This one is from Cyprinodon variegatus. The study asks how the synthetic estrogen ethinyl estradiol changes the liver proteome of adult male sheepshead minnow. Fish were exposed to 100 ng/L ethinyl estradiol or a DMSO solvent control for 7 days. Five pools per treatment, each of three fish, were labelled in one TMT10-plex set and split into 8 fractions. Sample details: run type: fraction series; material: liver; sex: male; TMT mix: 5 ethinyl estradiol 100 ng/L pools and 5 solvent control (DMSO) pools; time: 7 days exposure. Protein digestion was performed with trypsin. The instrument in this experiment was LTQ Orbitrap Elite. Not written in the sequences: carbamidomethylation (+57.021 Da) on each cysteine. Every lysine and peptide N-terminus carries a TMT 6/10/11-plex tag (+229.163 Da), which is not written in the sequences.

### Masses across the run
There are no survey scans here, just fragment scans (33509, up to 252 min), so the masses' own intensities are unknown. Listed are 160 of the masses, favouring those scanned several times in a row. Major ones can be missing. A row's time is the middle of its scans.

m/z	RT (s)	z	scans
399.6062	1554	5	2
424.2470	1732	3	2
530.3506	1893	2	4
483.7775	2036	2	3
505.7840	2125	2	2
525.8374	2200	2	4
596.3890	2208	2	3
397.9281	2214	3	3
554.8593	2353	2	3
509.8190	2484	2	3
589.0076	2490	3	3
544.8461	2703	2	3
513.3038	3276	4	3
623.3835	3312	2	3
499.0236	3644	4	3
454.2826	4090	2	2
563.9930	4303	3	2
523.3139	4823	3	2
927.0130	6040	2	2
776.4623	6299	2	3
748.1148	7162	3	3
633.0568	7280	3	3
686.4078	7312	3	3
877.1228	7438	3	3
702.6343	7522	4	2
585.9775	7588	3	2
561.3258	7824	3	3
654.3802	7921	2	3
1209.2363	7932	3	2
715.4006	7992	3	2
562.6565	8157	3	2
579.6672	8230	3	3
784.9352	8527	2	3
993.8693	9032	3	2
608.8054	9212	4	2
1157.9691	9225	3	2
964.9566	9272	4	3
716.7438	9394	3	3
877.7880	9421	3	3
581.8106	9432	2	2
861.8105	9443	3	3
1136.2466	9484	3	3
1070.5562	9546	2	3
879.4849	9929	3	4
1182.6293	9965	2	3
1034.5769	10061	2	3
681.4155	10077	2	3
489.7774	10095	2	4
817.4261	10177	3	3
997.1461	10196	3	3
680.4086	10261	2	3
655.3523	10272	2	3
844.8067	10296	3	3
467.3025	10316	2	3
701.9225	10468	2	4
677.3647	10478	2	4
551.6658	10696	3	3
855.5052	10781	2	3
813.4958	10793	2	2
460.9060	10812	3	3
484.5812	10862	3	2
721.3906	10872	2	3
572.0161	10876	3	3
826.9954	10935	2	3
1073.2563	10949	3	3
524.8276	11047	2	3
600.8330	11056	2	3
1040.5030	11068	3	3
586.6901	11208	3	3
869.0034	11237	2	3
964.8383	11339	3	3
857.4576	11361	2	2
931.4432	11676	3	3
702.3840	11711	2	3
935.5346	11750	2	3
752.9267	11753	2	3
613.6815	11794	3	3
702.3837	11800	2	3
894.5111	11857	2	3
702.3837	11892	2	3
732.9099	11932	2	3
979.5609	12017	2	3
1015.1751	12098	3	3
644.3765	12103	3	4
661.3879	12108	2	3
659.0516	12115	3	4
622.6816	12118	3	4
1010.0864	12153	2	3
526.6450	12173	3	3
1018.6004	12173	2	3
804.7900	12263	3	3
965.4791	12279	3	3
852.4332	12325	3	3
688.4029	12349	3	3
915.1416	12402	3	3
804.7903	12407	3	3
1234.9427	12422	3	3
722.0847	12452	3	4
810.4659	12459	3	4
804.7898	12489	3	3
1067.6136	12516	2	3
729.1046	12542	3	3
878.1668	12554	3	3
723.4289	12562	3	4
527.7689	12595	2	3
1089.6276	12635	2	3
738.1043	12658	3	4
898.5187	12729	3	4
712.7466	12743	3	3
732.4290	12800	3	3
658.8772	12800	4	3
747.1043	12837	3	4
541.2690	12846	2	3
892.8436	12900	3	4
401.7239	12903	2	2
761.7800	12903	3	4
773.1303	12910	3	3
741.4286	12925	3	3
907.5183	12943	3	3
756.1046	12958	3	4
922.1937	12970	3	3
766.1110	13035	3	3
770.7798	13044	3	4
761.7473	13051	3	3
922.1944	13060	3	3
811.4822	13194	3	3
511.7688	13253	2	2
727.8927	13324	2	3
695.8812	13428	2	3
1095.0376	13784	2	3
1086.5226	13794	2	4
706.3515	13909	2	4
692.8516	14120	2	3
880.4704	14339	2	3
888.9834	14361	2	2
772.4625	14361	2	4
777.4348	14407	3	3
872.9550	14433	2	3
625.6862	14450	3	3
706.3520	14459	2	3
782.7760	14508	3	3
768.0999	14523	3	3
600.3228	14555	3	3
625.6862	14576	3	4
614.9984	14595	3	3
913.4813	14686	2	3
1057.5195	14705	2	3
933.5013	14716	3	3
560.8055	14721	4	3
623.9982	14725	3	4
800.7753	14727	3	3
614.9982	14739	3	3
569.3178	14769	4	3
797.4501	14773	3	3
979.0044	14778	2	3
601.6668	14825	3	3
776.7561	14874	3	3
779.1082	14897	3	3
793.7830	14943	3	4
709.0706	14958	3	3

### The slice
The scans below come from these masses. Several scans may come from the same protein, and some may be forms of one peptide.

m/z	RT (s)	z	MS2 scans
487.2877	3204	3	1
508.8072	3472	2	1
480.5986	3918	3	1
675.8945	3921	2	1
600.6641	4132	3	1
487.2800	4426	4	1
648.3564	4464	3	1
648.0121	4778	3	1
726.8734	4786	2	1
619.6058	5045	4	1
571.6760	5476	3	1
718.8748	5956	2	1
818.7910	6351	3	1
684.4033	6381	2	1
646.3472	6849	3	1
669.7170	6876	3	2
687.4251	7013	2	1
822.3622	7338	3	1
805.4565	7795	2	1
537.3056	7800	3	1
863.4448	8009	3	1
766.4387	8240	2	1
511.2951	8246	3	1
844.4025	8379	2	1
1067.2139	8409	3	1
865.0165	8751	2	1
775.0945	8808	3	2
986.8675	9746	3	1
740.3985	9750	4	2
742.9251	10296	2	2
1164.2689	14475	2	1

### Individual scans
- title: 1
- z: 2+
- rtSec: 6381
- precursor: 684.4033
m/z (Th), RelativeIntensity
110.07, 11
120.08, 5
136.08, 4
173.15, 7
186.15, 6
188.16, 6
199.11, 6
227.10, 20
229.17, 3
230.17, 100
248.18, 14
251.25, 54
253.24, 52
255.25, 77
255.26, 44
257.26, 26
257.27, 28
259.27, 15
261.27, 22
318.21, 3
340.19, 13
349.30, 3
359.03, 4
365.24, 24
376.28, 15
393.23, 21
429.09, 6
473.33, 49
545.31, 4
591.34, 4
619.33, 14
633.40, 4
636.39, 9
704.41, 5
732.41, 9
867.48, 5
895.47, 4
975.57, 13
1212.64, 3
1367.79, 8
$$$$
Top hit: YPELYPK
How sure: 99%
Alternatives: none
Source protein: Coiled-coil-helix-coiled-coil-helix domain containing 4b (A0A3Q2CGY7)
Explained peaks: immonium Y = 136.08; cleaved tag = 230.17; PEL internal = 340.19; a(1)+ = 365.24; y(1)+ = 376.28; b(1)+ = 393.23; y(2)+ = 473.33; a(3)+ = 591.34; b(3)+ = 619.33; y(3)+ = 636.39; a(4)+ = 704.41; b(4)+ = 732.41; a(5)+ = 867.48; b(5)+ = 895.47; y(6)+ = 975.57; precursor+ = 1367.79

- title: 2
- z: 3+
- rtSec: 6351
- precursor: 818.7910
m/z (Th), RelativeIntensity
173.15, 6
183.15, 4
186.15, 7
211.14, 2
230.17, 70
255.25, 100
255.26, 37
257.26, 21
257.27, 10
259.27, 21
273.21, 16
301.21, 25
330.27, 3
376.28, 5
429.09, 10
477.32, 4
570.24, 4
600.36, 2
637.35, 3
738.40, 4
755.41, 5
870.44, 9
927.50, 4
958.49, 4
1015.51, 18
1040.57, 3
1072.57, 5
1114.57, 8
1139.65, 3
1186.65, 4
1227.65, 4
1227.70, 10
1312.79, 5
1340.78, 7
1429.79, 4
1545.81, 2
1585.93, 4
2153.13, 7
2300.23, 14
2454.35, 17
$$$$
Top hit: APLEDDKIVGGYTCTK
How sure: 99%
Alternatives: none
Source protein: trypsin (A0A3Q2CMR3)
Explained peaks: cleaved tag = 230.17; a(1)+ = 273.21; b(1)+ = 301.21; y(1)+ = 376.28; y(2)+ = 477.32; PLEDD internal = 570.24; y(3)+ = 637.35; y(4)+ = 738.40; b(5)+ = 755.41; b(6)+ = 870.44; PLEDDK internal = 927.50; y(6)+ = 958.49; y(7)+ = 1015.51; y(8)+ = 1114.57; b(7)+ = 1227.70; a(8)+ = 1312.79; b(8)+ = 1340.78; precursor+ = 2454.35

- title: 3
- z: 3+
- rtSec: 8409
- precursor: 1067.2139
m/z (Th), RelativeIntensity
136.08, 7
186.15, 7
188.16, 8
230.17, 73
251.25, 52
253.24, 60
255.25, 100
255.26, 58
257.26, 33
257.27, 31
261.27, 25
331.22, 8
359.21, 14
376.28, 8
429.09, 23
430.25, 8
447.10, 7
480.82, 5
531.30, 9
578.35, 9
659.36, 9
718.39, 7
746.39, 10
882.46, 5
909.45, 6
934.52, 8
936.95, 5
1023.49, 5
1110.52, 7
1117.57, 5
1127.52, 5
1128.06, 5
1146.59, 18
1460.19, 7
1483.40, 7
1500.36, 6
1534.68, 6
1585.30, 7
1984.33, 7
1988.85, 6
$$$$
Top hit: EATQSYNSYEFFKPDNLEAMK
How sure: 99%
Alternatives: none
Source protein: 6-phosphofructo-2-kinase/fructose-2,6-bisphosphatase-like (A0A3Q2DUV8)
Explained peaks: immonium Y = 136.08; cleaved tag = 230.17; a(1)+ = 331.22; b(1)+ = 359.21; y(1)+ = 376.28; b(2)+ = 430.25; b(3)+ = 531.30; y(3)+ = 578.35; b(4)+ = 659.36; a(5)+ = 718.39; b(5)+ = 746.39; b(6)+ = 909.45; y(6)+ = 934.52; b(7)+ = 1023.49; b(8)+ = 1110.52; y(8)+ = 1146.59

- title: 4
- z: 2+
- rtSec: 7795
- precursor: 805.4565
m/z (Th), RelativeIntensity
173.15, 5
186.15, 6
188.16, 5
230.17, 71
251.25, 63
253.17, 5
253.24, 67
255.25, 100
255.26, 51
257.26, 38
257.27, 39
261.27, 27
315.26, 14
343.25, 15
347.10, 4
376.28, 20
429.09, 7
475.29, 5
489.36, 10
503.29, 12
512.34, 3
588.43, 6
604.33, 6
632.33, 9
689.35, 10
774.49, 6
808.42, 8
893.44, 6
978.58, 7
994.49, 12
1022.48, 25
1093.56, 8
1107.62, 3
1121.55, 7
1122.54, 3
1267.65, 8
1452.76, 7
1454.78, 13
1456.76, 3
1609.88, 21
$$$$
Top hit: LCEGFGEVLK
How sure: 99%
Alternatives: none
Source protein: Coiled-coil-helix-coiled-coil-helix domain containing 2 (A0A3Q2CLV5)
Explained peaks: cleaved tag = 230.17; a(1)+ = 315.26; b(1)+ = 343.25; CEG internal = 347.10; y(1)+ = 376.28; a(2)+ = 475.29; y(2)+ = 489.36; b(2)+ = 503.29; y(3)+ = 588.43; a(3)+ = 604.33; b(3)+ = 632.33; b(4)+ = 689.35; y(5)+ = 774.49; b(6)+ = 893.44; y(7)+ = 978.58; a(7)+ = 994.49; b(7)+ = 1022.48; a(8)+ = 1093.56; y(8)+ = 1107.62; b(8)+ = 1121.55; y(9)+ = 1267.65

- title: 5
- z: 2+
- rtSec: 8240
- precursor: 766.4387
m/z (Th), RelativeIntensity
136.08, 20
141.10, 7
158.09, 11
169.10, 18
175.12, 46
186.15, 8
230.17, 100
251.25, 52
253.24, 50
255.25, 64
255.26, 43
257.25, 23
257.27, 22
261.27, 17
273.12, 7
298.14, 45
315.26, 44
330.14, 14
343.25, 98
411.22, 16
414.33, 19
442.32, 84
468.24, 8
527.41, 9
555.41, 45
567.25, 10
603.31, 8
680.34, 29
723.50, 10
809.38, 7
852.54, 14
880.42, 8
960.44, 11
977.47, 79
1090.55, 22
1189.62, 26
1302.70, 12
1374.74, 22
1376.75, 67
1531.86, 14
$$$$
Top hit: LVIPAELGYGDR
How sure: 99%
Alternatives: none
Source protein: peptidylprolyl isomerase (A0A3Q2CXS1)
Explained peaks: immonium Y = 136.08; PA-CO internal = 141.10; y(1)-NH3+ = 158.09; PA internal = 169.10; y(1)+ = 175.12; cleaved tag = 230.17; y(2)-NH3+ = 273.12; PAE internal = 298.14; a(1)+ = 315.26; y(3)-NH3+ = 330.14; b(1)+ = 343.25; IPAE internal = 411.22; a(2)+ = 414.33; b(2)+ = 442.32; PAELG internal = 468.24; a(3)+ = 527.41; b(3)+ = 555.41; y(5)+ = 567.25; y(6)+ = 680.34; b(5)+ = 723.50; y(7)+ = 809.38; b(6)+ = 852.54; y(8)+ = 880.42; y(9)-NH3+ = 960.44; y(9)+ = 977.47; y(10)+ = 1090.55; y(11)+ = 1189.62; precursor+ = 1531.86

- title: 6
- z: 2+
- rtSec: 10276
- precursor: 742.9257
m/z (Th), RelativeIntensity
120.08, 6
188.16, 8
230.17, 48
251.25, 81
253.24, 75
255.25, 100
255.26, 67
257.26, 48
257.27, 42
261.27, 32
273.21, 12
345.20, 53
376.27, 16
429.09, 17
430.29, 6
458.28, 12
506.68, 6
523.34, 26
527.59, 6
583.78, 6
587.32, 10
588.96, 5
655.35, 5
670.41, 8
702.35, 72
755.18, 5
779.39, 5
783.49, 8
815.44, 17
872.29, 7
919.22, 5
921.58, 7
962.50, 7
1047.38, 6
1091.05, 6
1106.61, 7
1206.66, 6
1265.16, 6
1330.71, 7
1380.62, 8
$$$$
Top hit: DLEDLFFK
How sure: 99%
Alternatives: none
Source protein: Serine/arginine-rich splicing factor 9 (A0A3Q2EHH1)
Explained peaks: immonium F = 120.08; cleaved tag = 230.17; b(1)+ = 345.20; y(1)+ = 376.27; a(2)+ = 430.29; b(2)+ = 458.28; y(2)+ = 523.34; b(3)+ = 587.32; y(3)+ = 670.41; b(4)+ = 702.35; y(4)+ = 783.49; b(5)+ = 815.44; b(6)+ = 962.50

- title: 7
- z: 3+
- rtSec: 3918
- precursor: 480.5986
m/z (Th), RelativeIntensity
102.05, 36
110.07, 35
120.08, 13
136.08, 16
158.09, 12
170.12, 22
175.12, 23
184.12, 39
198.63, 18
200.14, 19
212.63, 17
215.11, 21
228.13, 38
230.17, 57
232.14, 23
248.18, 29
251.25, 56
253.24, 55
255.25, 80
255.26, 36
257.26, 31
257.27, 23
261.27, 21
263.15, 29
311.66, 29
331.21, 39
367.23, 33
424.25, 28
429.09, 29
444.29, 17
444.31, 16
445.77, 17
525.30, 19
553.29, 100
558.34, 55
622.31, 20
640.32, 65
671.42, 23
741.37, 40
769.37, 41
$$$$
Top hit: HGESELNLVGR
How sure: 99%
Alternatives: none
Source protein: 6-phosphofructo-2-kinase/fructose-2,6-bisphosphatase-like (A0A3Q2DUV8)
Explained peaks: immonium E = 102.05; immonium H = 110.07; y(1)-NH3+ = 158.09; y(1)+ = 175.12; b(1)++ = 184.12; LN-CO internal = 200.14; b(2)++ = 212.63; y(2)-NH3+ = 215.11; LN internal = 228.13; cleaved tag = 230.17; y(2)+ = 232.14; b(4)-H2O++ = 311.66; y(3)+ = 331.21; b(1)+ = 367.23; b(2)+ = 424.25; y(4)+ = 444.29; a(3)+ = 525.30; b(3)+ = 553.29; y(5)+ = 558.34; b(4)-H2O+ = 622.31; b(4)+ = 640.32; y(6)+ = 671.42; a(5)+ = 741.37; b(5)+ = 769.37

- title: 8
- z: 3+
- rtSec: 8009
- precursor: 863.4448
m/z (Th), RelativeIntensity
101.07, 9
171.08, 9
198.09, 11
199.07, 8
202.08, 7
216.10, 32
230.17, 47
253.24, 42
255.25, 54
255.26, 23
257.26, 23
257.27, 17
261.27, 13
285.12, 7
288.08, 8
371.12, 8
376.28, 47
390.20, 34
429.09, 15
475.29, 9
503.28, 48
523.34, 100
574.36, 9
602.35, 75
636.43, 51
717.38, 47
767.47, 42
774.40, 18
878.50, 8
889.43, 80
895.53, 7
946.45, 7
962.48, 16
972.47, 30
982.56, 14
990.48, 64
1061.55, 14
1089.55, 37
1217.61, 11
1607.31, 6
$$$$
Top hit: CLVN[Deamidated]GDTVQSSNTSQMIFK
How sure: 99%
Alternatives: none
Source protein: Fumarylacetoacetate hydrolase domain containing 2A (A0A3Q2FGK7)
Explained peaks: immonium Q = 101.07; QS-H2O internal = 198.09; SN internal = 202.08; QS internal = 216.10; cleaved tag = 230.17; N[Deamidated]GD internal = 288.08; y(1)+ = 376.28; b(1)+ = 390.20; a(2)+ = 475.29; b(2)+ = 503.28; y(2)+ = 523.34; a(3)+ = 574.36; b(3)+ = 602.35; y(3)+ = 636.43; b(4)+ = 717.38; y(4)+ = 767.47; b(5)+ = 774.40; y(5)-NH3+ = 878.50; b(6)+ = 889.43; y(5)+ = 895.53; a(7)+ = 962.48; b(7)-H2O+ = 972.47; y(6)+ = 982.56; b(7)+ = 990.48; a(8)+ = 1061.55; b(8)+ = 1089.55; b(9)+ = 1217.61

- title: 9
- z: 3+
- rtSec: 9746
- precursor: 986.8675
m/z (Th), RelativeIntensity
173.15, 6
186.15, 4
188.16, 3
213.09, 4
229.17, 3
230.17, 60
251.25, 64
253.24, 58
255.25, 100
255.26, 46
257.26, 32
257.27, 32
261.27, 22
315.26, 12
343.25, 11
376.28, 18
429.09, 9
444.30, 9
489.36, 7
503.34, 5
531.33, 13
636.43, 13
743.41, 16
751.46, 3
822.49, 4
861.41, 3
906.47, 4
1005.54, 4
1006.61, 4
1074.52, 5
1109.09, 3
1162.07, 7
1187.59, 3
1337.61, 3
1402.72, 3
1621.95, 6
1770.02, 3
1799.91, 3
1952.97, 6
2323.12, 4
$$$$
Top hit: LTSPDYVGCDKEEALADFLK
How sure: 99%
Alternatives: none
Source protein: 6-phosphofructo-2-kinase/fructose-2,6-bisphosphatase-like (A0A3Q2DUV8)
Explained peaks: cleaved tag = 230.17; a(1)+ = 315.26; b(1)+ = 343.25; y(1)+ = 376.28; b(2)+ = 444.30; y(2)+ = 489.36; a(3)+ = 503.34; b(3)+ = 531.33; y(3)+ = 636.43; b(5)+ = 743.41; y(4)+ = 751.46; y(5)+ = 822.49; b(6)+ = 906.47; b(7)+ = 1005.54; y(7)+ = 1006.61; b(17)++ = 1162.07; y(10)+ = 1621.95; b(13)+ = 1952.97

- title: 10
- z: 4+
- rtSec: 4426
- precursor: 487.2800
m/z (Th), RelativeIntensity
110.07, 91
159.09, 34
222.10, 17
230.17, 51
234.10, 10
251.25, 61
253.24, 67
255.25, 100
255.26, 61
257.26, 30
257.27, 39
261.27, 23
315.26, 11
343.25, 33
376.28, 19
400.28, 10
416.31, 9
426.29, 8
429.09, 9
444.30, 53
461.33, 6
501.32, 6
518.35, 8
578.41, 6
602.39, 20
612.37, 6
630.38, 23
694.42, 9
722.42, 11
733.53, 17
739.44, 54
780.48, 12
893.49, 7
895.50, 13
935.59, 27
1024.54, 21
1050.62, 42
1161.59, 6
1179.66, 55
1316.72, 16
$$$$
Top hit: LTWHEDSDKK
How sure: 99%
Alternatives: none
Source protein: Chromobox homolog 5 (HP1 alpha homolog, Drosophila) (A0A3Q2CXC6)
Explained peaks: immonium H = 110.07; immonium W = 159.09; cleaved tag = 230.17; a(1)+ = 315.26; b(1)+ = 343.25; y(1)+ = 376.28; a(2)+ = 416.31; b(2)-H2O+ = 426.29; b(2)+ = 444.30; a(3)+ = 602.39; b(3)-H2O+ = 612.37; b(3)+ = 630.38; y(2)+ = 733.53; y(4)+ = 935.59; y(5)+ = 1050.62; y(6)+ = 1179.66; y(7)+ = 1316.72

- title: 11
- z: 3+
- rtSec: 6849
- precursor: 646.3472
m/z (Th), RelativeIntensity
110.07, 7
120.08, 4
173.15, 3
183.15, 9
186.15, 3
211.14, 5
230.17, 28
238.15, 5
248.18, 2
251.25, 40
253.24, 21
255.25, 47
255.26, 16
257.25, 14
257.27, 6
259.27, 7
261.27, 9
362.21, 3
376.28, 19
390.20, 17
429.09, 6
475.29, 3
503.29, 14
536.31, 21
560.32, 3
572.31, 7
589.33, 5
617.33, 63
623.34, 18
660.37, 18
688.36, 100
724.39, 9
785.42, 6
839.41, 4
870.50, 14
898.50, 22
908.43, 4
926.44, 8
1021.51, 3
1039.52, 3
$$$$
Top hit: CLNAPILSDTSCK
How sure: 99%
Alternatives: none
Source protein: trypsin (A0A3Q2CMR3)
Explained peaks: PI-CO internal = 183.15; PI internal = 211.14; cleaved tag = 230.17; a(1)+ = 362.21; y(1)+ = 376.28; b(1)+ = 390.20; a(2)+ = 475.29; b(2)+ = 503.29; y(2)+ = 536.31; a(3)+ = 589.33; b(3)+ = 617.33; y(3)+ = 623.34; a(4)+ = 660.37; b(4)+ = 688.36; y(4)+ = 724.39; b(5)+ = 785.42; y(5)+ = 839.41; a(6)+ = 870.50; b(6)+ = 898.50; y(6)-H2O+ = 908.43; y(6)+ = 926.44; y(7)-H2O+ = 1021.51; y(7)+ = 1039.52

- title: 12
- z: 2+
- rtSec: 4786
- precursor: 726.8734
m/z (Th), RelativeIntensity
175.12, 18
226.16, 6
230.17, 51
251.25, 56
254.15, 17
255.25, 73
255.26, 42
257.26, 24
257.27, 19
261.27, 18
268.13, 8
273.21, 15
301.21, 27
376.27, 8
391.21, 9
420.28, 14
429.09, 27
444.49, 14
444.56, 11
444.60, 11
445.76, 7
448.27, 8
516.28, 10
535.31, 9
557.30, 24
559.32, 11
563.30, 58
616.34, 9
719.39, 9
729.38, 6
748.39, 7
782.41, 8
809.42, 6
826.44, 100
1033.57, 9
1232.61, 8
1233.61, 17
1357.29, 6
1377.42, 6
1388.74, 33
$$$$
Top hit: AFDPSM[Oxidation]PSTVR
How sure: 99%
Alternatives: none
Source protein: Fumarylacetoacetate hydrolase domain containing 2A (A0A3Q2FGK7)
Explained peaks: y(1)+ = 175.12; cleaved tag = 230.17; a(1)+ = 273.21; b(1)+ = 301.21; a(2)+ = 420.28; b(2)+ = 448.27; a(3)+ = 535.31; y(5)+ = 559.32; b(3)+ = 563.30; b(5)-H2O+ = 729.38; y(8)-CH4SO+ = 826.44

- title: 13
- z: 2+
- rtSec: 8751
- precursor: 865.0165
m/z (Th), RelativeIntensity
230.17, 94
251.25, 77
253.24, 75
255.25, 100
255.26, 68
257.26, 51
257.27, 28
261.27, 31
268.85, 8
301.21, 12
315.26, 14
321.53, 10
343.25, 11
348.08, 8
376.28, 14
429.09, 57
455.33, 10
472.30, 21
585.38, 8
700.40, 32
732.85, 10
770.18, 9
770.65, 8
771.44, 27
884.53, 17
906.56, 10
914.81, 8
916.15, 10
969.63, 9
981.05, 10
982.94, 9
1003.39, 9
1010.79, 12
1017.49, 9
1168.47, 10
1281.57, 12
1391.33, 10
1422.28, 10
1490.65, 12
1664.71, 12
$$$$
Top hit: LEIDAIVNAANK
How sure: 99%
Alternatives: none
Source protein: Mono-ADP ribosylhydrolase 1 (A0A3Q2CIA6)
Explained peaks: cleaved tag = 230.17; a(1)+ = 315.26; b(1)+ = 343.25; y(1)+ = 376.28; b(2)+ = 472.30; b(3)+ = 585.38; b(4)+ = 700.40; b(5)+ = 771.44; b(6)+ = 884.53

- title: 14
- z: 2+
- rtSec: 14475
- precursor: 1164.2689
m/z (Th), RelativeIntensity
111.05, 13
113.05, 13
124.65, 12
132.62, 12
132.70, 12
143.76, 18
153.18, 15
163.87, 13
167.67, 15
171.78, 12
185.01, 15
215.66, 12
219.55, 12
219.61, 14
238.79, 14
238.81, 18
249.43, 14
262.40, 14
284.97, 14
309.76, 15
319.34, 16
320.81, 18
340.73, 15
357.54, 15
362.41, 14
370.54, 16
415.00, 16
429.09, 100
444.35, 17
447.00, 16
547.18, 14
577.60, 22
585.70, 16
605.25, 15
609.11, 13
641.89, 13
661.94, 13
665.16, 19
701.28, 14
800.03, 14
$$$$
Top hit: unidentified

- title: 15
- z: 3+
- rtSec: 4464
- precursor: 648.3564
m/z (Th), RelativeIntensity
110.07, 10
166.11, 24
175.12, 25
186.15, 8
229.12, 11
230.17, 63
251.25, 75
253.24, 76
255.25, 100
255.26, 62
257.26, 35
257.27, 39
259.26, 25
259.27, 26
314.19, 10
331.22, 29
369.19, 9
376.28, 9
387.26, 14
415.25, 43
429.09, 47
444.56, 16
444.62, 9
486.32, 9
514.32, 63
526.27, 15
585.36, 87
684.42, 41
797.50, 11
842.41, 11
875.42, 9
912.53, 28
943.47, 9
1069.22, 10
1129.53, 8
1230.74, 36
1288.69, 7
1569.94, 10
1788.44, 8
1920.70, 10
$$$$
Top hit: GQVAVLDATNTTPDRR
How sure: 99%
Alternatives: none
Source protein: 6-phosphofructo-2-kinase/fructose-2,6-bisphosphatase-like (A0A3Q2DUV8)
Explained peaks: y(2)++ = 166.11; y(1)+ = 175.12; cleaved tag = 230.17; y(2)-NH3+ = 314.19; y(2)+ = 331.22; PDR internal = 369.19; a(2)+ = 387.26; b(2)+ = 415.25; a(3)+ = 486.32; b(3)+ = 514.32; y(4)-NH3+ = 526.27; b(4)+ = 585.36; b(5)+ = 684.42; b(6)+ = 797.50; y(7)-NH3+ = 842.41; b(7)+ = 912.53; y(8)-NH3+ = 943.47; y(10)-NH3+ = 1129.53

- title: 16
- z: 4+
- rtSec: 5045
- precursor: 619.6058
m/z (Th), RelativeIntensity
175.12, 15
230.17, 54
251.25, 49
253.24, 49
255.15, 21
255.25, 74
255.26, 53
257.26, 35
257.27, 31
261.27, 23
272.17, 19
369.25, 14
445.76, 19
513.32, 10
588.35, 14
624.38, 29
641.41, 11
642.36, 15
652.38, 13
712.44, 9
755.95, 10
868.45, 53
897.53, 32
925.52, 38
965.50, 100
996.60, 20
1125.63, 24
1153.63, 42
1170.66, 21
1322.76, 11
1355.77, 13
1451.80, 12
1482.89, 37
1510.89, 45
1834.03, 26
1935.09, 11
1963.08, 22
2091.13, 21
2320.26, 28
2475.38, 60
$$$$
Top hit: RPWAGQVEKPPEEQIPR
How sure: 99%
Alternatives: none
Source protein: Galactose-1-phosphate uridylyltransferase (A0A3Q2C9X1)
Explained peaks: y(1)+ = 175.12; cleaved tag = 230.17; y(2)-NH3+ = 255.15; y(2)+ = 272.17; y(4)+ = 513.32; a(3)+ = 641.41; y(5)+ = 642.36; b(3)-NH3+ = 652.38; b(9)++ = 755.95; y(7)+ = 868.45; a(6)+ = 897.53; b(6)+ = 925.52; y(8)+ = 965.50; a(8)+ = 1125.63; b(8)+ = 1153.63; y(9)+ = 1322.76; y(10)+ = 1451.80; a(9)+ = 1482.89; b(9)+ = 1510.89; b(12)+ = 1834.03; a(13)+ = 1935.09; b(13)+ = 1963.08; b(14)+ = 2091.13; precursor+ = 2475.38

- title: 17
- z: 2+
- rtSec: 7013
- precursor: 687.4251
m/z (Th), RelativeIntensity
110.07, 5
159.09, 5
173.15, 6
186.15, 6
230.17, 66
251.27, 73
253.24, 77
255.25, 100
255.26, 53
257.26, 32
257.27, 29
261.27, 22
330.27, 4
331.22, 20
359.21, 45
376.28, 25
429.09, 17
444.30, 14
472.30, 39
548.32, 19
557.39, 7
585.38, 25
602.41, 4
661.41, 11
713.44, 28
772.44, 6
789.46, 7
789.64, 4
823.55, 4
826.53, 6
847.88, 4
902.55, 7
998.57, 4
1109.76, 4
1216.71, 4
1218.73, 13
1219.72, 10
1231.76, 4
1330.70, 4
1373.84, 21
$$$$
Top hit: ELLQLGDK
How sure: 99%
Alternatives: none
Source protein: Fumarylacetoacetate hydrolase domain containing 2A (A0A3Q2FGK7)
Explained peaks: cleaved tag = 230.17; a(1)+ = 331.22; b(1)+ = 359.21; y(1)+ = 376.28; a(2)+ = 444.30; b(2)+ = 472.30; y(3)+ = 548.32; a(3)+ = 557.39; b(3)+ = 585.38; y(4)+ = 661.41; b(4)+ = 713.44; y(5)-NH3+ = 772.44; y(5)+ = 789.46; b(5)+ = 826.53; y(6)+ = 902.55; b(7)+ = 998.57; precursor+ = 1373.84

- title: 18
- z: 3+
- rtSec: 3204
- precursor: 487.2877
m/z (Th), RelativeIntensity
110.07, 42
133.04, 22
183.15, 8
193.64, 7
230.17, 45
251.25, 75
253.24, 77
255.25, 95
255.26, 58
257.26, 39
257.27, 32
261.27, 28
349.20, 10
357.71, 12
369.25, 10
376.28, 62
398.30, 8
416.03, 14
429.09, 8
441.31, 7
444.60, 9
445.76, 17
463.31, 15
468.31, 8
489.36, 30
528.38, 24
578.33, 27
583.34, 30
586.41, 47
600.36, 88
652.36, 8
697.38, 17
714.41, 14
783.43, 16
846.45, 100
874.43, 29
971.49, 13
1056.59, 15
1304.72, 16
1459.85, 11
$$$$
Top hit: RVDNCPIK
How sure: 99%
Alternatives: none
Source protein: peptidylprolyl isomerase (A0A3Q2CXS1)
Explained peaks: immonium C(cam) = 133.04; b(1)++ = 193.64; cleaved tag = 230.17; b(4)-NH3++ = 349.20; b(4)++ = 357.71; y(1)+ = 376.28; b(2)-NH3+ = 468.31; y(2)+ = 489.36; b(3)-NH3+ = 583.34; y(3)+ = 586.41; b(3)+ = 600.36; b(4)-NH3+ = 697.38; b(4)+ = 714.41; a(5)+ = 846.45; b(5)+ = 874.43; b(6)+ = 971.49; precursor+ = 1459.85

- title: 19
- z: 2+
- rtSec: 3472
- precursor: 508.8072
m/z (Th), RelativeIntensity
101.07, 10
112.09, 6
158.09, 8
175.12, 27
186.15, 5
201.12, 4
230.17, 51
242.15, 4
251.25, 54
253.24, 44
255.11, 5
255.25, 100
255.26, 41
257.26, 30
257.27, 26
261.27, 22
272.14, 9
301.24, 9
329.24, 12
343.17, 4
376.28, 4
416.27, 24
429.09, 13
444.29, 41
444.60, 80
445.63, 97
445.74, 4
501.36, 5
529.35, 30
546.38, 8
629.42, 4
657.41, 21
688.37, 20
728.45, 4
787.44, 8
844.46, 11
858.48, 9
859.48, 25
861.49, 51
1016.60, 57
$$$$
Top hit: VSLQANR
How sure: 99%
Alternatives: none
Source protein: Mitochondrial 2-oxodicarboxylate carrier (A0A3Q2C8P1)
Explained peaks: immonium Q = 101.07; immonium R-NH3 = 112.09; y(1)-NH3+ = 158.09; y(1)+ = 175.12; cleaved tag = 230.17; y(2)-NH3+ = 272.14; a(1)+ = 301.24; b(1)+ = 329.24; y(3)-NH3+ = 343.17; b(2)+ = 416.27; a(3)+ = 501.36; b(3)+ = 529.35; a(4)+ = 629.42; b(4)+ = 657.41; y(6)+ = 688.37; b(5)+ = 728.45; precursor+ = 1016.60

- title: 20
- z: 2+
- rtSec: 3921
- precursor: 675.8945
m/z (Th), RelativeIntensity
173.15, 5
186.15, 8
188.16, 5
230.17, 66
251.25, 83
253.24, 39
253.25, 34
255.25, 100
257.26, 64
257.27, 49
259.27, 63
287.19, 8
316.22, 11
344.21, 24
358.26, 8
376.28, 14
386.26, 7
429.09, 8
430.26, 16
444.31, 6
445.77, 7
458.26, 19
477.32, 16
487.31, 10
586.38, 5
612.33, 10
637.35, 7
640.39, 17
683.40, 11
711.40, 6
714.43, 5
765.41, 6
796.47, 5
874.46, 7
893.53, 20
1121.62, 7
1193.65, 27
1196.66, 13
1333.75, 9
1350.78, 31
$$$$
Top hit: NNPGVYTK
How sure: 95%
Alternatives: none
Source protein: trypsin (A0A3Q2CMR3)
Explained peaks: cleaved tag = 230.17; a(1)+ = 316.22; b(1)+ = 344.21; y(1)-H2O+ = 358.26; y(1)+ = 376.28; a(2)+ = 430.26; b(2)+ = 458.26; y(2)+ = 477.32; b(4)+ = 612.33; y(3)+ = 640.39; a(5)+ = 683.40; b(5)+ = 711.40; y(5)+ = 796.47; b(6)+ = 874.46; y(6)+ = 893.53; precursor+ = 1350.78

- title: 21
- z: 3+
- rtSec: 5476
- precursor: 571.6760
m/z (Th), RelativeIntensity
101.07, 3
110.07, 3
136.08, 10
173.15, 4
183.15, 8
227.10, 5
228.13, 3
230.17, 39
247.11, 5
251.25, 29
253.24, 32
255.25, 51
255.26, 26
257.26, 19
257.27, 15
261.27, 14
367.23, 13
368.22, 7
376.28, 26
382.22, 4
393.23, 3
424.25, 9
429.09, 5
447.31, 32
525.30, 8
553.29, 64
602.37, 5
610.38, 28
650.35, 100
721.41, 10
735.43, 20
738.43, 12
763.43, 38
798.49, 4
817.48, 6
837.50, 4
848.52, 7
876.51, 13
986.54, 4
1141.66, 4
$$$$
Top hit: HGEPLLVQYAK
How sure: 99%
Alternatives: none
Source protein: Galactose-1-phosphate uridylyltransferase (A0A3Q2C9X1)
Explained peaks: immonium Q = 101.07; immonium H = 110.07; immonium Y = 136.08; EP internal = 227.10; VQ internal = 228.13; cleaved tag = 230.17; b(1)+ = 367.23; y(1)+ = 376.28; b(5)++ = 382.22; b(2)+ = 424.25; y(2)+ = 447.31; a(3)+ = 525.30; b(3)+ = 553.29; y(3)+ = 610.38; b(4)+ = 650.35; y(4)-NH3+ = 721.41; a(5)+ = 735.43; y(4)+ = 738.43; b(5)+ = 763.43; y(5)+ = 837.50; a(6)+ = 848.52; b(6)+ = 876.51

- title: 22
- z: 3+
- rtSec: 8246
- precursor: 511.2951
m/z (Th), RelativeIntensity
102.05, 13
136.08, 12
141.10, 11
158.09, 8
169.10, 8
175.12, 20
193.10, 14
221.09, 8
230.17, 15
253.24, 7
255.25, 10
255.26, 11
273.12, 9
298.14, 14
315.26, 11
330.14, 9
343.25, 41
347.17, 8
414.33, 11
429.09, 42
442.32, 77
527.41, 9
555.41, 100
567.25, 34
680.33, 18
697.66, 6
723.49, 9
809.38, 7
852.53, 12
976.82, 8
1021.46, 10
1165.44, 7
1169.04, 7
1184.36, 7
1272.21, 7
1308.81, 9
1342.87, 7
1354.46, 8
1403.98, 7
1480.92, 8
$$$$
The same neutral mass as scan 5, in a different charge state and at about the same time. Recurring here: scan 5's b(2)+, b(3)+, b(5)+, b(6)+, y(1)+, y(5)+, y(6)+ and y(7)+.
Top hit: LVIPAELGYGDR
How sure: 99%
Alternatives: none
Source protein: peptidylprolyl isomerase (A0A3Q2CXS1)
Explained peaks: immonium E = 102.05; immonium Y = 136.08; PA-CO internal = 141.10; y(1)-NH3+ = 158.09; PA internal = 169.10; y(1)+ = 175.12; GY-CO internal = 193.10; GY internal = 221.09; cleaved tag = 230.17; y(2)-NH3+ = 273.12; PAE internal = 298.14; a(1)+ = 315.26; y(3)-NH3+ = 330.14; b(1)+ = 343.25; y(3)+ = 347.17; a(2)+ = 414.33; b(2)+ = 442.32; a(3)+ = 527.41; b(3)+ = 555.41; y(5)+ = 567.25; y(6)+ = 680.33; b(5)+ = 723.49; y(7)+ = 809.38; b(6)+ = 852.53

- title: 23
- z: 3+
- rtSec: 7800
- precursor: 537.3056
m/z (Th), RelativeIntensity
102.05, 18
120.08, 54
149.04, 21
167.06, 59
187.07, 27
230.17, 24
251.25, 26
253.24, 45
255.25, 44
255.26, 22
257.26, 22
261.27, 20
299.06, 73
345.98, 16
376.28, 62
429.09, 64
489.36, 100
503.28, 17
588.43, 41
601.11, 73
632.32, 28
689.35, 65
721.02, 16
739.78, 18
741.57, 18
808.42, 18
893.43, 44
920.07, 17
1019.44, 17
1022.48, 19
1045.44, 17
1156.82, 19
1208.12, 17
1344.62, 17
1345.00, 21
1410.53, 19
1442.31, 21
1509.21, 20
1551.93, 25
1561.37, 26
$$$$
The same neutral mass as scan 4, in a different charge state and at about the same time. The peaks in common include scan 4's b(2)+, b(3)+, b(4)+, b(6)+, b(7)+, y(1)+, y(2)+ and y(3)+.
Top hit: LCEGFGEVLK
How sure: 99%
Alternatives: none
Source protein: Coiled-coil-helix-coiled-coil-helix domain containing 2 (A0A3Q2CLV5)
Explained peaks: immonium E = 102.05; immonium F = 120.08; cleaved tag = 230.17; y(1)+ = 376.28; y(2)+ = 489.36; b(2)+ = 503.28; y(3)+ = 588.43; b(3)+ = 632.32; b(4)+ = 689.35; b(6)+ = 893.43; b(7)+ = 1022.48

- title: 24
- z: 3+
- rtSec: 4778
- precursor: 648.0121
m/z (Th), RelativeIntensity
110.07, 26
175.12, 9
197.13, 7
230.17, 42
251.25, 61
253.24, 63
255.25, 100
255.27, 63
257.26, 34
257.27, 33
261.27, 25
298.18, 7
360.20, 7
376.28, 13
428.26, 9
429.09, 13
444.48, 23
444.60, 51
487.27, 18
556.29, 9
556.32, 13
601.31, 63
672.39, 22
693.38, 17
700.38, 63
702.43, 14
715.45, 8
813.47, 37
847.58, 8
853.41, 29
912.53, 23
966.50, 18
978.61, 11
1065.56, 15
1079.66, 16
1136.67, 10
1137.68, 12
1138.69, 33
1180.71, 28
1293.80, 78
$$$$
Top hit: QENVLVICHQAVM[Oxidation]R
How sure: 90%
Alternatives: none
Source protein: 6-phosphofructo-2-kinase/fructose-2,6-bisphosphatase-like (A0A3Q2DUV8)
Explained peaks: immonium H = 110.07; y(1)+ = 175.12; cleaved tag = 230.17; y(4)-CH4SO+ = 428.26; b(2)+ = 487.27; y(5)-CH4SO+ = 556.32; b(3)+ = 601.31; a(4)+ = 672.39; y(6)-CH4SO+ = 693.38; b(4)+ = 700.38; b(5)+ = 813.47; y(7)-CH4SO+ = 853.41; b(6)+ = 912.53; y(8)-CH4SO+ = 966.50; y(9)-CH4SO+ = 1065.56

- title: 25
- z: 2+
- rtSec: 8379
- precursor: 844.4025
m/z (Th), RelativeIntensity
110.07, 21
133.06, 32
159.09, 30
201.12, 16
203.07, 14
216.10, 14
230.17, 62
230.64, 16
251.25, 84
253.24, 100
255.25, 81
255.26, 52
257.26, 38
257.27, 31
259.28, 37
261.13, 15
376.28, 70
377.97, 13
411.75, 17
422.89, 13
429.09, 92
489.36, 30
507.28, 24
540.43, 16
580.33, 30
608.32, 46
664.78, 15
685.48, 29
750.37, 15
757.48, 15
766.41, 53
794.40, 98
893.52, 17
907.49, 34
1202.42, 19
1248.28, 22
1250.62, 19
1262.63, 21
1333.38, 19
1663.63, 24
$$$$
Top hit: YNTWIQNTMSSN
How sure: 99%
Alternatives: none
Source protein: trypsin (A0A3Q2CMR3)
Explained peaks: y(1)+ = 133.06; immonium W = 159.09; y(2)-NH3+ = 203.07; cleaved tag = 230.17; b(2)+ = 507.28; a(3)+ = 580.33; b(3)+ = 608.32; a(4)+ = 766.41; b(4)+ = 794.40; b(5)+ = 907.49

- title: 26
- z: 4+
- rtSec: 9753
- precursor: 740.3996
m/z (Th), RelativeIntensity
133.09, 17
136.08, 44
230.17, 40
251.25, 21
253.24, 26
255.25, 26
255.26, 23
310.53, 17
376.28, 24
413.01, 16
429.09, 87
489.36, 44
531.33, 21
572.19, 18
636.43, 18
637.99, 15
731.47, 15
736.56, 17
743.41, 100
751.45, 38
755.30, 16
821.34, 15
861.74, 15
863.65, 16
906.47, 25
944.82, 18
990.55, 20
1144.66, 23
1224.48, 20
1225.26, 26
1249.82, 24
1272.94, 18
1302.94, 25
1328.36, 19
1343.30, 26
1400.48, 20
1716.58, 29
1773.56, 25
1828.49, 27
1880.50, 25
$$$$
Same neutral mass as scan 9, at another charge and at about the same time. The peaks in common include that scan's b(3)+, b(5)+, b(6)+, y(1)+, y(2)+, y(3)+ and y(4)+.
Top hit: LTSPDYVGCDKEEALADFLK
How sure: 90%
Alternatives: none
Source protein: 6-phosphofructo-2-kinase/fructose-2,6-bisphosphatase-like (A0A3Q2DUV8)
Explained peaks: immonium Y = 136.08; cleaved tag = 230.17; y(1)+ = 376.28; y(2)+ = 489.36; b(3)+ = 531.33; y(3)+ = 636.43; b(5)+ = 743.41; y(4)+ = 751.45; b(6)+ = 906.47

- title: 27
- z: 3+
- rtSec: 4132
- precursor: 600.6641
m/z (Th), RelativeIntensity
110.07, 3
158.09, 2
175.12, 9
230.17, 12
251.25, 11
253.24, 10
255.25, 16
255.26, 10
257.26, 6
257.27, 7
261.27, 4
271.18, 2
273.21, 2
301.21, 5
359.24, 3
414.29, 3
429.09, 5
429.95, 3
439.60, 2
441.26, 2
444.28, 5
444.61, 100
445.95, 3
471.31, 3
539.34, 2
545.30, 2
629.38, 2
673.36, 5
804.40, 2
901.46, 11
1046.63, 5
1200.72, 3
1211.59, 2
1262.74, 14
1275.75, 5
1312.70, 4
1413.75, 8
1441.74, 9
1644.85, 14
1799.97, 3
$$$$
Top hit: AIGTGNRPMGAGEALR
How sure: 99%
Alternatives: none
Source protein: Interleukin enhancer binding factor 3b (A0A3Q2FMH3)
Explained peaks: y(1)-NH3+ = 158.09; y(1)+ = 175.12; cleaved tag = 230.17; y(2)-NH3+ = 271.18; a(1)+ = 273.21; b(1)+ = 301.21; y(3)+ = 359.24; b(2)+ = 414.29; b(7)-H2O++ = 441.26; b(3)+ = 471.31; y(5)+ = 545.30; b(5)+ = 629.38; y(7)+ = 673.36; y(8)+ = 804.40; y(9)+ = 901.46; y(12)-NH3+ = 1211.59; b(12)+ = 1312.70; a(13)+ = 1413.75; b(13)+ = 1441.74; precursor+ = 1799.97

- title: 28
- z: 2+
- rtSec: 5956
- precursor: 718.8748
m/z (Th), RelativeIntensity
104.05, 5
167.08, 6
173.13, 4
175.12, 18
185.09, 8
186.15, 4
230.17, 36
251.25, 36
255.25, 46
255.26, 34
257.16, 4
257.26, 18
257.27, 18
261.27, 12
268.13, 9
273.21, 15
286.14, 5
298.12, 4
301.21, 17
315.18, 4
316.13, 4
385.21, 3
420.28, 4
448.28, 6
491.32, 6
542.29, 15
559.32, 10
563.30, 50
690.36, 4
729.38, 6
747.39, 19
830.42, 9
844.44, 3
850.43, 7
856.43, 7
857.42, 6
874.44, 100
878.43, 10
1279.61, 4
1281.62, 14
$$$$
Compared with scan 12, this peptide measures about 16.00 Da lighter. Shared peaks include scan 12's b(1)+, b(2)+, b(3)+, y(1)+ and y(5)+.
Top hit: AFDPSMPSTVR
How sure: 99%
Alternatives: none
Source protein: Fumarylacetoacetate hydrolase domain containing 2A (A0A3Q2FGK7)
Explained peaks: immonium M = 104.05; PS-H2O internal = 167.08; y(1)+ = 175.12; PS internal = 185.09; cleaved tag = 230.17; y(2)-NH3+ = 257.16; PST-H2O internal = 268.13; a(1)+ = 273.21; PST internal = 286.14; PSM-H2O internal = 298.12; b(1)+ = 301.21; PSM internal = 316.13; PSTV internal = 385.21; a(2)+ = 420.28; b(2)+ = 448.28; y(5)-NH3+ = 542.29; y(5)+ = 559.32; b(3)+ = 563.30; y(6)+ = 690.36; b(5)-H2O+ = 729.38; b(5)+ = 747.39; a(6)+ = 850.43; y(8)-H2O+ = 856.43; y(8)-NH3+ = 857.42; y(8)+ = 874.44; b(6)+ = 878.43

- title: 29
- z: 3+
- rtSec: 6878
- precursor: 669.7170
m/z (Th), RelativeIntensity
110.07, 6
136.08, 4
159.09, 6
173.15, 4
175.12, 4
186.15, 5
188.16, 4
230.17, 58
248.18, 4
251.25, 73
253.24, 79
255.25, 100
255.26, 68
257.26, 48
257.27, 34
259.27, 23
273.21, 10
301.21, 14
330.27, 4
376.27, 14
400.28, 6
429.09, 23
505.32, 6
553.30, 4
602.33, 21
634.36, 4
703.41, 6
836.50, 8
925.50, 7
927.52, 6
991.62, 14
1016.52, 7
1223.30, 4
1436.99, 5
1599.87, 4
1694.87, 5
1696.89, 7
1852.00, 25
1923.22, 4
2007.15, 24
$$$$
Top hit: AVSDWLDKEEK
How sure: 90%
Alternatives: none
Source protein: Interleukin enhancer binding factor 3b (A0A3Q2FMH3)
Explained peaks: immonium W = 159.09; cleaved tag = 230.17; a(1)+ = 273.21; b(1)+ = 301.21; y(1)+ = 376.27; b(2)+ = 400.28; y(2)+ = 505.32; b(4)+ = 602.33; y(3)+ = 634.36; y(7)++ = 703.41; y(4)+ = 991.62; b(7)+ = 1016.52; precursor+ = 2007.15

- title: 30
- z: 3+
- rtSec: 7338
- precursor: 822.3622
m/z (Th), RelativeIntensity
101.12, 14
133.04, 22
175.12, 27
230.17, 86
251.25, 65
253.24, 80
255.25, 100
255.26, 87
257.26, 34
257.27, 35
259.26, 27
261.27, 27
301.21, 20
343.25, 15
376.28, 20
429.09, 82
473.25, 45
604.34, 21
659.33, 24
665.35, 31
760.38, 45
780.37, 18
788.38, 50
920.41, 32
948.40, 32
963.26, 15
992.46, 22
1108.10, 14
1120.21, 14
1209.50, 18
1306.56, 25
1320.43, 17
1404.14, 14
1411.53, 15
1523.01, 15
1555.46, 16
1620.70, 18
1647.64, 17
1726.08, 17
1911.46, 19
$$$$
Top hit: AGDWECPNPGCGNQNFAWR
How sure: 99%
Alternatives: none
Source protein: EWS RNA-binding protein 1b (A0A3Q2D020)
Explained peaks: immonium C(cam) = 133.04; y(1)+ = 175.12; cleaved tag = 230.17; b(1)+ = 301.21; b(3)+ = 473.25; b(4)+ = 659.33; a(5)+ = 760.38; b(5)+ = 788.38; a(6)+ = 920.41; b(6)+ = 948.40; y(8)+ = 992.46; y(10)+ = 1209.50; y(11)+ = 1306.56

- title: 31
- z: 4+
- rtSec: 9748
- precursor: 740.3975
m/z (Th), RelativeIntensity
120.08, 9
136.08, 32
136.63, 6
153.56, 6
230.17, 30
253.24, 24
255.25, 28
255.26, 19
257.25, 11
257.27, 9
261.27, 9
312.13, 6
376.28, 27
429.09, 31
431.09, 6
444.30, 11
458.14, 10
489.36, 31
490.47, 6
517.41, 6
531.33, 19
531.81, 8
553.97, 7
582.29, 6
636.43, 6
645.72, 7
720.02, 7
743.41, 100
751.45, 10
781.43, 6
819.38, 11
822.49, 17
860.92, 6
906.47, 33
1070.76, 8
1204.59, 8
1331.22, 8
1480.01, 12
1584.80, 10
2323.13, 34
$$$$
The same precursor as scan 26 and at about the same time. The peaks in common include scan 26's b(3)+, b(5)+, b(6)+, y(1)+, y(2)+, y(3)+ and y(4)+.
Top hit: LTSPDYVGCDKEEALADFLK
How sure: 90%
Alternatives: none
Source protein: 6-phosphofructo-2-kinase/fructose-2,6-bisphosphatase-like (A0A3Q2DUV8)
Explained peaks: immonium F = 120.08; immonium Y = 136.08; cleaved tag = 230.17; y(1)+ = 376.28; b(2)+ = 444.30; y(2)+ = 489.36; b(3)+ = 531.33; y(3)+ = 636.43; b(5)+ = 743.41; y(4)+ = 751.45; y(5)+ = 822.49; b(6)+ = 906.47; b(9)-H2O+ = 1204.59; b(17)+ = 2323.13

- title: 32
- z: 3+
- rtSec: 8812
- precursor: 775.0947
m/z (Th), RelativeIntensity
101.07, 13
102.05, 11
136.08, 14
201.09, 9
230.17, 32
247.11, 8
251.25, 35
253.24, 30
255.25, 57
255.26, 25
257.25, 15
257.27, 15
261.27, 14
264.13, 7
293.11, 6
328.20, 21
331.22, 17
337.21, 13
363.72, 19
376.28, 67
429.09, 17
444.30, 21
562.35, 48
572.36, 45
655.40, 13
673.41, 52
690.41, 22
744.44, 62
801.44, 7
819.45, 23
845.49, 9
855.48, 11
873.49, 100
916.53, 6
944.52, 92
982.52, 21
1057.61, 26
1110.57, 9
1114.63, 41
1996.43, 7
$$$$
Top hit: TIQTAEALGVQYEQWK
How sure: 99%
Alternatives: none
Source protein: 6-phosphofructo-2-kinase/fructose-2,6-bisphosphatase-like (A0A3Q2DUV8)
Explained peaks: immonium Q = 101.07; immonium E = 102.05; immonium Y = 136.08; AE internal = 201.09; cleaved tag = 230.17; YE internal = 293.11; b(1)+ = 331.22; y(1)+ = 376.28; b(2)+ = 444.30; y(2)+ = 562.35; b(3)+ = 572.36; b(4)-H2O+ = 655.40; b(4)+ = 673.41; y(3)+ = 690.41; b(5)+ = 744.44; y(4)-H2O+ = 801.44; y(4)+ = 819.45; a(6)+ = 845.49; b(6)-H2O+ = 855.48; b(6)+ = 873.49; a(7)+ = 916.53; b(7)+ = 944.52; y(5)+ = 982.52; b(8)+ = 1057.61; y(6)+ = 1110.57; b(9)+ = 1114.63

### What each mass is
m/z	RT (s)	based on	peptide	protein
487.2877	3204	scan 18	RVDNCPIK	peptidylprolyl isomerase (A0A3Q2CXS1)
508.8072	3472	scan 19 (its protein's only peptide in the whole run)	VSLQANR	Mitochondrial 2-oxodicarboxylate carrier (A0A3Q2C8P1) (rests on one peptide)
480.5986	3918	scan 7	HGESELNLVGR	6-phosphofructo-2-kinase/fructose-2,6-bisphosphatase-like (A0A3Q2DUV8)
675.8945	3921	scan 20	NNPGVYTK	trypsin (A0A3Q2CMR3)
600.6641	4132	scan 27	AIGTGNRPMGAGEALR	Interleukin enhancer binding factor 3b (A0A3Q2FMH3)
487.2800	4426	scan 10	LTWHEDSDKK	Chromobox homolog 5 (HP1 alpha homolog, Drosophila) (A0A3Q2CXC6)
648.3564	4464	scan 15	GQVAVLDATNTTPDRR	6-phosphofructo-2-kinase/fructose-2,6-bisphosphatase-like (A0A3Q2DUV8)
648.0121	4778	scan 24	QENVLVICHQAVM[Oxidation]R	6-phosphofructo-2-kinase/fructose-2,6-bisphosphatase-like (A0A3Q2DUV8)
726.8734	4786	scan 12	AFDPSM[Oxidation]PSTVR	Fumarylacetoacetate hydrolase domain containing 2A (A0A3Q2FGK7)
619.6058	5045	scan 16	RPWAGQVEKPPEEQIPR	Galactose-1-phosphate uridylyltransferase (A0A3Q2C9X1)
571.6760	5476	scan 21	HGEPLLVQYAK	Galactose-1-phosphate uridylyltransferase (A0A3Q2C9X1)
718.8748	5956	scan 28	AFDPSMPSTVR	Fumarylacetoacetate hydrolase domain containing 2A (A0A3Q2FGK7)
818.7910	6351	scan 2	APLEDDKIVGGYTCTK	trypsin (A0A3Q2CMR3)
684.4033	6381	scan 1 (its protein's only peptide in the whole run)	YPELYPK	Coiled-coil-helix-coiled-coil-helix domain containing 4b (A0A3Q2CGY7) (rests on one peptide)
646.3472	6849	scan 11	CLNAPILSDTSCK	trypsin (A0A3Q2CMR3)
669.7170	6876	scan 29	AVSDWLDKEEK	Interleukin enhancer binding factor 3b (A0A3Q2FMH3)
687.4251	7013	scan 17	ELLQLGDK	Fumarylacetoacetate hydrolase domain containing 2A (A0A3Q2FGK7)
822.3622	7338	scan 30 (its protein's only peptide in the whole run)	AGDWECPNPGCGNQNFAWR	EWS RNA-binding protein 1b (A0A3Q2D020) (rests on one peptide)
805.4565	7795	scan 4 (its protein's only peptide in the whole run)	LCEGFGEVLK	Coiled-coil-helix-coiled-coil-helix domain containing 2 (A0A3Q2CLV5) (rests on one peptide)
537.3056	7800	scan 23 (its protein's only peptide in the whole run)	LCEGFGEVLK	Coiled-coil-helix-coiled-coil-helix domain containing 2 (A0A3Q2CLV5) (rests on one peptide)
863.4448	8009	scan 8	CLVN[Deamidated]GDTVQSSNTSQMIFK	Fumarylacetoacetate hydrolase domain containing 2A (A0A3Q2FGK7)
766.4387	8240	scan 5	LVIPAELGYGDR	peptidylprolyl isomerase (A0A3Q2CXS1)
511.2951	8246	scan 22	LVIPAELGYGDR	peptidylprolyl isomerase (A0A3Q2CXS1)
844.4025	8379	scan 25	YNTWIQNTMSSN	trypsin (A0A3Q2CMR3)
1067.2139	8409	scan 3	EATQSYNSYEFFKPDNLEAMK	6-phosphofructo-2-kinase/fructose-2,6-bisphosphatase-like (A0A3Q2DUV8)
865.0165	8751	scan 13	LEIDAIVNAANK	Mono-ADP ribosylhydrolase 1 (A0A3Q2CIA6)
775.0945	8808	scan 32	TIQTAEALGVQYEQWK	6-phosphofructo-2-kinase/fructose-2,6-bisphosphatase-like (A0A3Q2DUV8)
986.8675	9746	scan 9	LTSPDYVGCDKEEALADFLK	6-phosphofructo-2-kinase/fructose-2,6-bisphosphatase-like (A0A3Q2DUV8)
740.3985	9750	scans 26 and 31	LTSPDYVGCDKEEALADFLK	6-phosphofructo-2-kinase/fructose-2,6-bisphosphatase-like (A0A3Q2DUV8)
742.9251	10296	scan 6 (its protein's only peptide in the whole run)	DLEDLFFK	Serine/arginine-rich splicing factor 9 (A0A3Q2EHH1) (rests on one peptide)
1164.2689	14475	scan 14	unassigned	-

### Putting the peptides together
- Scans 2, 11, 20 and 25: 4 peptides of trypsin (A0A3Q2CMR3). These scans cover residues 16-31, 159-171, 223-230 and 234-245 of its 245 residues.
- Scans 3, 7, 9, 15, 24, 26, 31 and 32: 6 peptides of 6-phosphofructo-2-kinase/fructose-2,6-bisphosphatase-like (A0A3Q2DUV8). These scans cover residues 82-102, 124-139, 175-194, 258-268, 308-323 and 384-397 of its 470 residues.
- Scans 5, 18 and 22: 2 peptides of peptidylprolyl isomerase (A0A3Q2CXS1). These scans cover residues 35-42 and 101-112 of its 135 residues.
- Scans 8, 12, 17 and 28: 3 peptides of Fumarylacetoacetate hydrolase domain containing 2A (A0A3Q2FGK7). These scans cover residues 64-82 and 244-262 of its 321 residues.
- Scans 16 and 21: 2 peptides of Galactose-1-phosphate uridylyltransferase (A0A3Q2C9X1). These scans cover residues 36-52 and 198-208 of its 364 residues.
- Scans 27 and 29: 2 peptides of Interleukin enhancer binding factor 3b (A0A3Q2FMH3). These scans cover residues 52-62 and 257-272 of its 694 residues.